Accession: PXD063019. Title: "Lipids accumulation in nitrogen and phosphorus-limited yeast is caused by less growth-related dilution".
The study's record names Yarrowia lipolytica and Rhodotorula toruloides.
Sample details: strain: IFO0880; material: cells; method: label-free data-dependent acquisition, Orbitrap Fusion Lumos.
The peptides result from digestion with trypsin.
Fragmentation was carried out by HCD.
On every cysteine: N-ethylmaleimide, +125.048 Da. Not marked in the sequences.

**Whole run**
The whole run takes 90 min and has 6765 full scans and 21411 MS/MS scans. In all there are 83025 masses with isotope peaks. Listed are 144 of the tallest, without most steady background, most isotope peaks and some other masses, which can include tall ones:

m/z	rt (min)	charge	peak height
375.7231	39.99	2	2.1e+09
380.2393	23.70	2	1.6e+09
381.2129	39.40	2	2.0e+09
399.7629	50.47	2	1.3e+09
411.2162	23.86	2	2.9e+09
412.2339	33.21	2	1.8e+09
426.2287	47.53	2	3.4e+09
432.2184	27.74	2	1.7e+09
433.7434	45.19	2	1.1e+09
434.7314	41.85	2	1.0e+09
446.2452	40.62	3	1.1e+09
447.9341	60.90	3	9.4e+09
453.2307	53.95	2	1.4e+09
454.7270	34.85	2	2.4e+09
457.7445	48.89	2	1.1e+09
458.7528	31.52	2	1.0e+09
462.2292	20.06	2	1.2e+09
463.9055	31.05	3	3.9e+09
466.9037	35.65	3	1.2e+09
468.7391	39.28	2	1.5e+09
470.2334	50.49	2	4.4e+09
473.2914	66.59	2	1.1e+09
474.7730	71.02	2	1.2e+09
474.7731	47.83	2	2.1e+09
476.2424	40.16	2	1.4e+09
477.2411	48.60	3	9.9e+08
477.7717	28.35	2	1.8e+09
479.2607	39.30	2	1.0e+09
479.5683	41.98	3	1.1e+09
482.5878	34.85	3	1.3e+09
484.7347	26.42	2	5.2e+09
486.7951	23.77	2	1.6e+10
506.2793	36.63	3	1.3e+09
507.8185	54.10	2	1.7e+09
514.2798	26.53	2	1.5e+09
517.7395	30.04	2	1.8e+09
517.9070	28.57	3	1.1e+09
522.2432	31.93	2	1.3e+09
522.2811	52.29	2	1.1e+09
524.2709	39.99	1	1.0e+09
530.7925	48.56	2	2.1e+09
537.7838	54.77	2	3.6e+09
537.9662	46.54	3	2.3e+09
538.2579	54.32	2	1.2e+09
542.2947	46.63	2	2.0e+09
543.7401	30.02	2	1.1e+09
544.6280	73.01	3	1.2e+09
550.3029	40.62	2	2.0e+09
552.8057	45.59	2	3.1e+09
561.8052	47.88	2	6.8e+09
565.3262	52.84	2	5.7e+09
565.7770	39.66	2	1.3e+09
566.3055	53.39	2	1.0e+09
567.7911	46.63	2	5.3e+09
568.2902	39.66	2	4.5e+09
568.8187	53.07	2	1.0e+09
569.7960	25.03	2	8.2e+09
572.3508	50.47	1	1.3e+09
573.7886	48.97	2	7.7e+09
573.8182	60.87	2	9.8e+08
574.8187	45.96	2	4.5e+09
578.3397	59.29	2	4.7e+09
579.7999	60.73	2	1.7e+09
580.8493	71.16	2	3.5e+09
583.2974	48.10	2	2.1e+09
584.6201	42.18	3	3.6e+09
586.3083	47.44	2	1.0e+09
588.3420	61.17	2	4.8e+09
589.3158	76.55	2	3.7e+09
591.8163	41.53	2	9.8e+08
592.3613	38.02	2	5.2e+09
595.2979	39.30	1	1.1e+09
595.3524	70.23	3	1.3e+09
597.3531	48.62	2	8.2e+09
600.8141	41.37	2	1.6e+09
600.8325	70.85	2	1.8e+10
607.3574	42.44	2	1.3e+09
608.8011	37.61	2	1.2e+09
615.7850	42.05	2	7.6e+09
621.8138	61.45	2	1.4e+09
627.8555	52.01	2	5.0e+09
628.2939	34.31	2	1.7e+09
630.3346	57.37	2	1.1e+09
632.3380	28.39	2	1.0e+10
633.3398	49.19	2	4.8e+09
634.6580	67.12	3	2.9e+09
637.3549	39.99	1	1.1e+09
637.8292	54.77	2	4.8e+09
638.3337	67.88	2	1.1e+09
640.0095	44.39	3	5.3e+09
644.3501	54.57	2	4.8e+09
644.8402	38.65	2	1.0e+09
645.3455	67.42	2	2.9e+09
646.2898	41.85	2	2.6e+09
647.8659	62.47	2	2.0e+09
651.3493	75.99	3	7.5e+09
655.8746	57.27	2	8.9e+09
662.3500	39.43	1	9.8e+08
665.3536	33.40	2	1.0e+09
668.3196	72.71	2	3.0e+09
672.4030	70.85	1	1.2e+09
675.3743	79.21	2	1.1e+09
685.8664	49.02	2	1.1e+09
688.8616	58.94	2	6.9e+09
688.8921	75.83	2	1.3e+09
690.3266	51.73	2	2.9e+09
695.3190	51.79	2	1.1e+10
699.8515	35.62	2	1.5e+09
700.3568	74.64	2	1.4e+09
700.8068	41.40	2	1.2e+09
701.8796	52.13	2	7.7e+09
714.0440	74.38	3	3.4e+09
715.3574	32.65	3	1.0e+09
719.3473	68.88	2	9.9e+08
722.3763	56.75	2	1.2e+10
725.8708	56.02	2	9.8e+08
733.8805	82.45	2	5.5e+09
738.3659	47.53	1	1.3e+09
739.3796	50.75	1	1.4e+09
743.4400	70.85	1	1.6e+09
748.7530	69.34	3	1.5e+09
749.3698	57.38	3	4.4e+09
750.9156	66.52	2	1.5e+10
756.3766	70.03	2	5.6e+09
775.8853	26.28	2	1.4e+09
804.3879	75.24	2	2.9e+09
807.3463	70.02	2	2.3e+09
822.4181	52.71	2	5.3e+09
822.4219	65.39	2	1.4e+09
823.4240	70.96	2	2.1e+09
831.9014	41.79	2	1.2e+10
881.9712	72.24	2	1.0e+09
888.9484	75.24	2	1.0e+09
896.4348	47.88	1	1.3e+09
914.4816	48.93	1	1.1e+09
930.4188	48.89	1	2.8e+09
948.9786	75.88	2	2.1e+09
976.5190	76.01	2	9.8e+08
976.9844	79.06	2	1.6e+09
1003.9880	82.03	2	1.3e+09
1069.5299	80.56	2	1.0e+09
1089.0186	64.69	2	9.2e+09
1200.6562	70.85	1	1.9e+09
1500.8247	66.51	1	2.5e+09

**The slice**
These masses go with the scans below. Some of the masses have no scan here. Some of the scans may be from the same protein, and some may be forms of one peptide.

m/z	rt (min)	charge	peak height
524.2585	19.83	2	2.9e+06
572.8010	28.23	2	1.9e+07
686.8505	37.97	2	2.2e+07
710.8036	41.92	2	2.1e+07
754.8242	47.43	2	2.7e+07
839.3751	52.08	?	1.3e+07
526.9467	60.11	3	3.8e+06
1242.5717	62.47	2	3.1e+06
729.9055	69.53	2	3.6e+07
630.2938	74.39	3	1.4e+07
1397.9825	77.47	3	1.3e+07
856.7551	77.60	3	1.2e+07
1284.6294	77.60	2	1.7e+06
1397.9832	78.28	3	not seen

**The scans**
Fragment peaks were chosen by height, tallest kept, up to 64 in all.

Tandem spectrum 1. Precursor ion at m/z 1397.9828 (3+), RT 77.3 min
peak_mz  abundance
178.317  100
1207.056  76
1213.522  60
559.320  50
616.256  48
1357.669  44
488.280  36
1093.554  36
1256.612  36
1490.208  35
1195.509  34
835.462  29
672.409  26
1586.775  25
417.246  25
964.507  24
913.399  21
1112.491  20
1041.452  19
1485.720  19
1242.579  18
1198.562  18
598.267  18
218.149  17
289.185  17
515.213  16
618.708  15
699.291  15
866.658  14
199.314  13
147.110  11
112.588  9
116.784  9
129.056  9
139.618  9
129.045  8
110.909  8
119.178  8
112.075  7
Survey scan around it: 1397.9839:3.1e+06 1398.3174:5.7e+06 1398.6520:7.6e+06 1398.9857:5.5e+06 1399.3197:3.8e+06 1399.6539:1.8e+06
Interpretation: DAQAETPAEGAATPVVEAAPVDEEEQTQTYEEYLAAQAAK [0.99]
Peak identities: y(1) = 147.110, y(2) = 218.149, y(3) = 289.185, y(4) = 417.246, y(5) = 488.280, y(6) = 559.320, y(7) = 672.409, y(8) = 835.462, y(9) = 964.507, y(10) = 1093.554, y(11) = 1256.612, y(12) = 1357.669, y(13) = 1485.720, y(14) = 1586.775, y(21)^2 = 1207.056, y(22)^2 = 1242.579, y(27)^2 = 1490.208, b(5) = 515.213, b(6) = 616.256, b(9) = 913.399, b(11) = 1041.452, b(12) = 1112.491, b(13) = 1213.522, y(21)-17^2 = 1198.562, b(13)-18 = 1195.509

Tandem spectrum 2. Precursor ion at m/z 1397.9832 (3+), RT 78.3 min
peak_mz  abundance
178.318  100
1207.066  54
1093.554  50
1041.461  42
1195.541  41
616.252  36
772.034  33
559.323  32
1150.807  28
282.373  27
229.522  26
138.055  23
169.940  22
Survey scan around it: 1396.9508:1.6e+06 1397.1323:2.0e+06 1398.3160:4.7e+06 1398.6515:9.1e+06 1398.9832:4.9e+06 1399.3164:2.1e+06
Same precursor as scan 1. The peaks in common include scan 1's b(6), b(11), y(6), y(10) and y(21)^2.
Interpretation: DAQAETPAEGAATPVVEAAPVDEEEQTQTYEEYLAAQAAK [0.60]
Peak identities: y(6) = 559.323, y(10) = 1093.554, y(21)^2 = 1207.066, b(6) = 616.252, b(11) = 1041.461, b(13)-18 = 1195.541

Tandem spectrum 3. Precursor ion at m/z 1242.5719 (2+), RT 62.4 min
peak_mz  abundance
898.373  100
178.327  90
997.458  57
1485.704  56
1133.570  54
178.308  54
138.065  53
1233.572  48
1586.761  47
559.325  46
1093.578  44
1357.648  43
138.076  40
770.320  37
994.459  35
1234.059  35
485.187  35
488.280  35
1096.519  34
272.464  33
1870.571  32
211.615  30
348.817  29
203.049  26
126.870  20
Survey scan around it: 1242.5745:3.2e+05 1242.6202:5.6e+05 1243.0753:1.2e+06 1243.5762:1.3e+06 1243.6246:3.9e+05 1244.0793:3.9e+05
Against scan 1, the neutral mass is about 1707.80 Da lighter. Recurring here: scan 1's y(5), y(6), y(12), y(13) and y(14).
Interpretation: APVDEEEQTQTYEEYLAAQAAK [0.90]
Peak identities: y(5) = 488.280, y(6) = 559.325, y(12) = 1357.648, y(13) = 1485.704, y(14) = 1586.761, b(7) = 770.320, b(8) = 898.373, precursor-18^2 = 1233.572, precursor-17^2 = 1234.059

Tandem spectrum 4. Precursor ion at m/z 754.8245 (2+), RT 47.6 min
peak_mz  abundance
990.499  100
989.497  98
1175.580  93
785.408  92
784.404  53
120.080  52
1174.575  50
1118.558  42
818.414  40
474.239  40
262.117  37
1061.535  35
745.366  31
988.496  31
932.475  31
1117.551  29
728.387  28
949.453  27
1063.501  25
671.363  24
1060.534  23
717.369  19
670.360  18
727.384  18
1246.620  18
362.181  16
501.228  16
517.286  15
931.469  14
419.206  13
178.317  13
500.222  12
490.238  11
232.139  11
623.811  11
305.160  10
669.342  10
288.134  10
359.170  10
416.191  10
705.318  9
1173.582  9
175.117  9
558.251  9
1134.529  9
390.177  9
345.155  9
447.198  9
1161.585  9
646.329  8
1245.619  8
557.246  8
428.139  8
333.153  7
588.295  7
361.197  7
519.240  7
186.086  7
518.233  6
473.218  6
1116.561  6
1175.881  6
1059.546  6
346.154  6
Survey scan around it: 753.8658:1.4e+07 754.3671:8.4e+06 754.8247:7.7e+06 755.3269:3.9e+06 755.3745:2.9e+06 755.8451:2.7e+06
Interpretation: SGDDANMTAEGVWR [0.90]
Peak identities: y(1) = 175.117, y(2) = 361.197, y(4) = 517.286, y(5) = 646.329, y(6) = 717.369, y(7) = 818.414, y(8) = 949.453, y(9) = 1063.501, y(10) = 1134.529, b(5)-18 = 428.139
Likely also present: GGFAGGAGFGGPVGGQGR/2 at m/z 753.36, with y(2) = 232.139, b(3) = 262.117, b(4) = 333.153, b(5) = 390.177, b(6) = 447.198, y(5) = 474.239, b(7) = 518.233, y(7) = 670.360, y(8) = 727.384, y(9) = 784.404, y(10) = 931.469, y(11) = 988.496

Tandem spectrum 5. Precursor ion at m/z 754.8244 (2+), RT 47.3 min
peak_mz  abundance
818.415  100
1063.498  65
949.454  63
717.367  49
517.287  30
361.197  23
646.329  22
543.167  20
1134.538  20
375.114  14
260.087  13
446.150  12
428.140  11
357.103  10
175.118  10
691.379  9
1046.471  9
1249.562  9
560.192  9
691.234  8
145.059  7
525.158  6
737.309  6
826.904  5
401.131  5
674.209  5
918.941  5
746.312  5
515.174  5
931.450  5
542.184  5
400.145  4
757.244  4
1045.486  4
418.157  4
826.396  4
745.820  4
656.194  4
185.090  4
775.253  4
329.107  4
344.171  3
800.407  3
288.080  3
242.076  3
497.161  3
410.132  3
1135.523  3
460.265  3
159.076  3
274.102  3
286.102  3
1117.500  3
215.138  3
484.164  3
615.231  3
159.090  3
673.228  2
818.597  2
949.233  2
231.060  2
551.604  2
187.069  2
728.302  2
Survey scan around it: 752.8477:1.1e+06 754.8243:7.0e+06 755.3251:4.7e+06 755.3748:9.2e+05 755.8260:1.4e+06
The same precursor as scan 4 and at about the same time. Recurring here: scan 4's y(2), y(4), y(5), y(6), y(7), y(8), y(9) and y(10).
Interpretation: SGDDANMTAEGVWR [0.99]
Peak identities: y(1) = 175.118, y(2) = 361.197, y(3) = 460.265, y(4) = 517.287, y(5) = 646.329, y(6) = 717.367, y(7) = 818.415, y(8) = 949.454, y(9) = 1063.498, y(10) = 1134.538, y(11) = 1249.562, b(2) = 145.059, b(3) = 260.087, b(4) = 375.114, b(5) = 446.150, b(6) = 560.192, b(7) = 691.234, y(2)-17 = 344.171, y(7)-18 = 800.407, y(8)-18 = 931.450, y(9)-18 = 1045.486, y(9)-17 = 1046.471, y(10)-17 = 1117.500, b(3)-18 = 242.076, b(4)-18 = 357.103, b(5)-18 = 428.140, b(6)-18 = 542.184, b(6)-17 = 543.167, b(7)-18 = 673.228, b(7)-17 = 674.209, b(8)-17 = 775.253, a(5) = 418.157, precursor-18^2 = 745.820, precursor-17^2 = 746.312, internal-DA-28 = 159.076, internal-DA = 187.069, internal-DD = 231.060, internal-GDD = 288.080, imm. W = 159.090

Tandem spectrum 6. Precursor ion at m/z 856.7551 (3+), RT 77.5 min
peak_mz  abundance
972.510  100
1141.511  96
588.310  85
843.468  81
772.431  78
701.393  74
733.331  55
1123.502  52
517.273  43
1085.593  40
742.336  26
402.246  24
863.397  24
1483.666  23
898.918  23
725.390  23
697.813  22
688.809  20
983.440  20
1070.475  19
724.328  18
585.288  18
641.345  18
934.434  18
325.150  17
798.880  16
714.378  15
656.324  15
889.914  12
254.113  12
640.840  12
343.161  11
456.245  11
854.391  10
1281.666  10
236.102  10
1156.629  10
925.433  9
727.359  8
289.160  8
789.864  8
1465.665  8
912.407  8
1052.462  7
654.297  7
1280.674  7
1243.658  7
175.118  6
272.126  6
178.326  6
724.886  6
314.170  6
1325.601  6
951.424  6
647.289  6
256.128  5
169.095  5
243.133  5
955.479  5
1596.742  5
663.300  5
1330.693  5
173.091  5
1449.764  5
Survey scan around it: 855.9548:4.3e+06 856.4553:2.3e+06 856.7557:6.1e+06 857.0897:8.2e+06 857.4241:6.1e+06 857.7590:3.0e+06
Interpretation: TATVDSAHEASAPSSAIEAALADINR [0.99]
Peak identities: y(1) = 175.118, y(2) = 289.160, y(3) = 402.246, y(4) = 517.273, y(5) = 588.310, y(6) = 701.393, y(7) = 772.431, y(8) = 843.468, y(9) = 972.510, y(10) = 1085.593, y(11) = 1156.629, y(12) = 1243.658, y(13) = 1330.693, y(14)^2 = 714.378, b(2) = 173.091, b(9) = 912.407, b(10) = 983.440, b(11) = 1070.475, b(12) = 1141.511, b(14) = 1325.601, b(14)^2 = 663.300, b(16) = 1483.666, b(16)^2 = 742.336, b(17) = 1596.742, b(17)^2 = 798.880, b(18)^2 = 863.397, b(19)^2 = 898.918, b(20)^2 = 934.434, y(9)-17 = 955.479, b(3)-18 = 256.128, b(11)-18 = 1052.462, b(12)-18 = 1123.502, b(14)-18^2 = 654.297, b(15)-18^2 = 697.813, b(16)-18 = 1465.665, b(16)-18^2 = 733.331, b(18)-18^2 = 854.391, b(19)-18^2 = 889.914, b(20)-18^2 = 925.433, internal-AP = 169.095, internal-IE = 243.133, internal-PSS-18 = 254.113, internal-PSS = 272.126, internal-AIE = 314.170, internal-DIN = 343.161, internal-PSSAI = 456.245, internal-PSSAIE = 585.288

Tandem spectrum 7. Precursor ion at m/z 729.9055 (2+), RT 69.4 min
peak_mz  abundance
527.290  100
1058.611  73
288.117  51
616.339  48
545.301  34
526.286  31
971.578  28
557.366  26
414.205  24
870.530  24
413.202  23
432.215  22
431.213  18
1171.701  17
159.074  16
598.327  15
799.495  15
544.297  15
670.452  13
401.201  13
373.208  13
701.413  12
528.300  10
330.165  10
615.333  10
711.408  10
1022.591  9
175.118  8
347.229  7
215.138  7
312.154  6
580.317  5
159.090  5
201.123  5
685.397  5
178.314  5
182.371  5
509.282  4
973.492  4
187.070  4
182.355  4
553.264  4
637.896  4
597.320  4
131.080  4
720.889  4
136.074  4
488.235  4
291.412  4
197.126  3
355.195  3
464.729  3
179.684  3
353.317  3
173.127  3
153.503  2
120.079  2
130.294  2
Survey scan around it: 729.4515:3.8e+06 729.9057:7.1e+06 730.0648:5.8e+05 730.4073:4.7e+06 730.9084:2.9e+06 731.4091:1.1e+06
Interpretation: TGEISTAELPLSIK [0.99]
Peak identities: y(3) = 347.229, y(5) = 557.366, y(6) = 670.452, y(7) = 799.495, y(8) = 870.530, y(9) = 971.578, y(10) = 1058.611, y(11) = 1171.701, b(2) = 159.074, b(3) = 288.117, b(4) = 401.201, b(5) = 488.235, a(2) = 131.080, a(4) = 373.208, internal-EIS-18 = 312.154, internal-EIS = 330.165, internal-EIST = 431.213

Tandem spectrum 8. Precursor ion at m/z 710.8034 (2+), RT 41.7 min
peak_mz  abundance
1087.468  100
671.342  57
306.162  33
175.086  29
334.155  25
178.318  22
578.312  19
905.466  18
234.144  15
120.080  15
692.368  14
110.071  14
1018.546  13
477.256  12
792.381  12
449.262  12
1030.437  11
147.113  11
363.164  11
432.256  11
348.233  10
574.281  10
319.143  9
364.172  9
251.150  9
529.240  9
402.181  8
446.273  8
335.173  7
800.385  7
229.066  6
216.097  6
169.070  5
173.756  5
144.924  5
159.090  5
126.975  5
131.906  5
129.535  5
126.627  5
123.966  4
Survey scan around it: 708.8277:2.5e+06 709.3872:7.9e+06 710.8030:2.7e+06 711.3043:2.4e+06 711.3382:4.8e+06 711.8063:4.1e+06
Interpretation: FWGDDEPPSENK [0.99]
Peak identities: y(1) = 147.113, y(5) = 574.281, y(6) = 671.342, y(7) = 800.385, y(9) = 1030.437, y(10) = 1087.468, b(2) = 334.155, a(2) = 306.162, imm. F = 120.080, imm. W = 159.090

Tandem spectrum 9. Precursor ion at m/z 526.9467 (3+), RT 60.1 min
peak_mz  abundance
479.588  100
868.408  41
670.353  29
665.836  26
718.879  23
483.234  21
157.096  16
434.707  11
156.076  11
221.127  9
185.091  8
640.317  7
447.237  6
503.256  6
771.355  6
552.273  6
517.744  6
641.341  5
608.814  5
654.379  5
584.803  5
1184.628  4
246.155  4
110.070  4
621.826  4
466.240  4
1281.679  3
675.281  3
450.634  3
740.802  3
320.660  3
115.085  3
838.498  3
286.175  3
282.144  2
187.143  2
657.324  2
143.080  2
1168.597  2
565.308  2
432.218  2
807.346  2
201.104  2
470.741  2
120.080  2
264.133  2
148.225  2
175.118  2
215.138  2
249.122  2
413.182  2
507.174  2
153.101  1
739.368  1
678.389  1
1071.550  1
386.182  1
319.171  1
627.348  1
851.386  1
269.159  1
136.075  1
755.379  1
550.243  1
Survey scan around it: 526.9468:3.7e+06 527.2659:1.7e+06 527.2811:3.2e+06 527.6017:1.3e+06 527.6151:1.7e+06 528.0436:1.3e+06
Interpretation: AAPPSLRPYDELLH [0.75]
Peak identities: y(1) = 156.076, y(2) = 269.159, y(10)^2 = 621.826, y(11)^2 = 670.353, y(11)^3 = 447.237, y(12)^2 = 718.879, y(12)^3 = 479.588, b(2) = 143.080, y(6)-18 = 771.355, y(6)-18^2 = 386.182, y(7)-18 = 868.408, y(7)-18^2 = 434.707, b(4)-18 = 319.171, a(2) = 115.085, internal-PPS-18 = 264.133, internal-PPS = 282.144, imm. H = 110.070, imm. Y = 136.075

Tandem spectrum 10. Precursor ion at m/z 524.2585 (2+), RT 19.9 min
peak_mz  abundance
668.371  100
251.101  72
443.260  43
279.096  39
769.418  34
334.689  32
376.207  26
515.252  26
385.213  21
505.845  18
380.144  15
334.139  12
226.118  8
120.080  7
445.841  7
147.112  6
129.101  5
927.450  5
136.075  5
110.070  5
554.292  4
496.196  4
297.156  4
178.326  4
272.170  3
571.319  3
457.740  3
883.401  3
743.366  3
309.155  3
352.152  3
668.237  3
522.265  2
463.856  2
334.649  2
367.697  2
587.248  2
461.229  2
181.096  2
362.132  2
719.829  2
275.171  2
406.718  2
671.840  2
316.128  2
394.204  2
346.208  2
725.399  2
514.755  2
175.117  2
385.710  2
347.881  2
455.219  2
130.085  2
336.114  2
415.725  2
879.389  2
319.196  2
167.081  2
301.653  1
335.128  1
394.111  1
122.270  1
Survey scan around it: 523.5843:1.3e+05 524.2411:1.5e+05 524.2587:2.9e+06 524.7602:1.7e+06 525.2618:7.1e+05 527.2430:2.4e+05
Interpretation: DYTPQPAQK [0.99]
Peak identities: y(1) = 147.112, y(2) = 275.171, y(3) = 346.208, y(4) = 443.260, y(5) = 571.319, y(6) = 668.371, y(6)^2 = 334.689, y(7) = 769.418, y(7)^2 = 385.213, b(2) = 279.096, b(3) = 380.144, y(1)-18 = 129.101, y(1)-17 = 130.085, y(5)-17 = 554.292, y(7)-18^2 = 376.207, y(8)-18^2 = 457.740, b(3)-18 = 362.132, b(5)-18 = 587.248, a(2) = 251.101, a(3) = 352.152, precursor-18^2 = 515.252, internal-PQ = 226.118, internal-QPA = 297.156, internal-PQPAQ = 522.265, imm. Y = 136.075

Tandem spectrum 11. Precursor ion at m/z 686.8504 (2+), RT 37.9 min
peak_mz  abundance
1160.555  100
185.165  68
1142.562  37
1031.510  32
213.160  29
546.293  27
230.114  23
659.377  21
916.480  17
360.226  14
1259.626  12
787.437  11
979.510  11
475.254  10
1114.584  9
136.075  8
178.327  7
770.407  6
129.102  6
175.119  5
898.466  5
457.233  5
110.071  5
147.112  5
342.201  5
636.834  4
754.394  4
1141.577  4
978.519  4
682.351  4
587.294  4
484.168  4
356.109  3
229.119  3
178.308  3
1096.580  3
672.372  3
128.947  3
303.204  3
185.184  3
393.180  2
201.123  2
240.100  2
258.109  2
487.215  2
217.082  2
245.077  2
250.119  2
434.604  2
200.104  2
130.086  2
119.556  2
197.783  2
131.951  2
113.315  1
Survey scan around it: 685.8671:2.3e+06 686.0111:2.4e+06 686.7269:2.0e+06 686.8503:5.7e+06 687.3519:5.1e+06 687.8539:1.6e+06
Interpretation: IVEDEQLADGGVK [0.99]
Peak identities: y(1) = 147.112, y(3) = 303.204, y(4) = 360.226, y(5) = 475.254, y(6) = 546.293, y(7) = 659.377, y(8) = 787.437, y(9) = 916.480, y(10) = 1031.510, y(11) = 1160.555, y(12) = 1259.626, b(2) = 213.160, b(3) = 342.201, b(4) = 457.233, b(8) = 898.466, y(1)-18 = 129.102, y(1)-17 = 130.086, y(8)-17 = 770.407, a(2) = 185.165, internal-VE-28 = 201.123, internal-ED-28 = 217.082, internal-VE = 229.119, internal-EQ-28 = 230.114, internal-EQ-18 = 240.100, internal-ED = 245.077, internal-EQ = 258.109

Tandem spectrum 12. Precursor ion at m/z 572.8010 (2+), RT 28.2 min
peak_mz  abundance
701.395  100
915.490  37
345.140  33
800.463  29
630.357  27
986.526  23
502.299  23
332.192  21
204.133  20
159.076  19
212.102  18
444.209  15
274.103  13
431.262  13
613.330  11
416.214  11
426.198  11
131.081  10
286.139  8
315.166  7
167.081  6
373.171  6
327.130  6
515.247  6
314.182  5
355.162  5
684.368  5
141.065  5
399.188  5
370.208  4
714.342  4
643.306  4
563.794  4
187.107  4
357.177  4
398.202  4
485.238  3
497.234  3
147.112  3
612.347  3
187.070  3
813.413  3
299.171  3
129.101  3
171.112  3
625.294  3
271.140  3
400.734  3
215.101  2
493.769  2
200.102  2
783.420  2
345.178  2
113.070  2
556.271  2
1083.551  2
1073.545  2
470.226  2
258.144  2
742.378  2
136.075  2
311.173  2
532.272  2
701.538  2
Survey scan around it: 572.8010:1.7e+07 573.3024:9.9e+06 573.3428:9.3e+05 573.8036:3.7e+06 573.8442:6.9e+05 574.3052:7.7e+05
Interpretation: ASADVAQAVQGK [0.99]
Peak identities: y(1) = 147.112, y(2) = 204.133, y(3) = 332.192, y(4) = 431.262, y(5) = 502.299, y(6) = 630.357, y(7) = 701.395, y(8) = 800.463, y(8)^2 = 400.734, y(9) = 915.490, y(10) = 986.526, y(10)^2 = 493.769, b(2) = 159.076, b(4) = 345.140, b(5) = 444.209, b(6) = 515.247, b(7) = 643.306, b(8) = 714.342, b(9) = 813.413, y(1)-18 = 129.101, y(2)-17 = 187.107, y(3)-18 = 314.182, y(3)-17 = 315.166, y(6)-17 = 613.330, y(7)-17 = 684.368, b(2)-18 = 141.065, b(3)-18 = 212.102, b(4)-18 = 327.130, b(5)-18 = 426.198, b(6)-18 = 497.234, b(7)-18 = 625.294, a(2) = 131.081, a(5) = 416.214, precursor-18^2 = 563.794, internal-VA = 171.112, internal-AD = 187.070, internal-AQ = 200.102, internal-DV = 215.101, internal-AQA = 271.140, internal-SAD = 274.103, internal-ADV = 286.139, internal-VAQ = 299.171, internal-ADVA = 357.177, internal-VAQA = 370.208, internal-SADV = 373.171

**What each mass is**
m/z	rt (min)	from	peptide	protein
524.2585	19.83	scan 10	DYTPQPAQK	BY PROTMAP: gi|472583004|gb|EMS20666.1| Hyaluronan/mRNA-binding protein [Rhodosporidium toruloides NP11] gi|647396661|emb|CDR39100.1| RHTO0S04e01288g1_1 [Rhodosporidium toruloides] (A0A0K3CKW4)
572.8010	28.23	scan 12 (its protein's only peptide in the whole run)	ASADVAQAVQGK	BY PROTMAP: gi|472587890|gb|EMS25386.1| transcriptional regulator Ngg1 [Rhodosporidium toruloides NP11] gi|647401606|emb|CDR47968.1| RHTO0S15e04324g1_1 [Rhodosporidium toruloides] (A0A0K3CEG7) (rests on one peptide)
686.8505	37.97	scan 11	IVEDEQLADGGVK	Midasin (A0A0K3CGH4)
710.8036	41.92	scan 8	FWGDDEPPSENK	Midasin (A0A0K3CGH4)
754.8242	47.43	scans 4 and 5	SGDDANMTAEGVWR	Midasin (A0A0K3CGH4)
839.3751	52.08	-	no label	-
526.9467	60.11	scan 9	AAPPSLRPYDELLH (uncertain)	Midasin (A0A0K3CGH4), if the peptide is right
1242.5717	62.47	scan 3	APVDEEEQTQTYEEYLAAQAAK	BY PROTMAP: gi|472583004|gb|EMS20666.1| Hyaluronan/mRNA-binding protein [Rhodosporidium toruloides NP11] gi|647396661|emb|CDR39100.1| RHTO0S04e01288g1_1 [Rhodosporidium toruloides] (A0A0K3CKW4)
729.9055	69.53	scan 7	TGEISTAELPLSIK	Midasin (A0A0K3CGH4)
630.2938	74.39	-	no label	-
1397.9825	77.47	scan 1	DAQAETPAEGAATPVVEAAPVDEEEQTQTYEEYLAAQAAK	BY PROTMAP: gi|472583004|gb|EMS20666.1| Hyaluronan/mRNA-binding protein [Rhodosporidium toruloides NP11] gi|647396661|emb|CDR39100.1| RHTO0S04e01288g1_1 [Rhodosporidium toruloides] (A0A0K3CKW4)
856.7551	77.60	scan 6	TATVDSAHEASAPSSAIEAALADINR	Midasin (A0A0K3CGH4)
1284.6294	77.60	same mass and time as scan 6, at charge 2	TATVDSAHEASAPSSAIEAALADINR	Midasin (A0A0K3CGH4)
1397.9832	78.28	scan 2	DAQAETPAEGAATPVVEAAPVDEEEQTQTYEEYLAAQAAK (uncertain)	BY PROTMAP: gi|472583004|gb|EMS20666.1| Hyaluronan/mRNA-binding protein [Rhodosporidium toruloides NP11] gi|647396661|emb|CDR39100.1| RHTO0S04e01288g1_1 [Rhodosporidium toruloides] (A0A0K3CKW4), if the peptide is right

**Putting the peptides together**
- Scans 1, 3 and 10: 3 peptides of BY PROTMAP: gi|472583004|gb|EMS20666.1| Hyaluronan/mRNA-binding protein [Rhodosporidium toruloides NP11] gi|647396661|emb|CDR39100.1| RHTO0S04e01288g1_1 [Rhodosporidium toruloides] (FGENESH: predicted gene_9.307, A0A0K3CKW4). These scans cover residues 17-25 and 161-200 of its 326 residues. Scan 2 may belong here too.
- Scans 4, 5, 6, 7, 8 and 11: 5 peptides of Midasin (FGENESH: predicted gene_6.433, A0A0K3CGH4). These scans cover residues 3399-3412, 4179-4204, 4319-4331, 4549-4560 and 5036-5049 of its 5355 residues. Scan 9 may belong here too.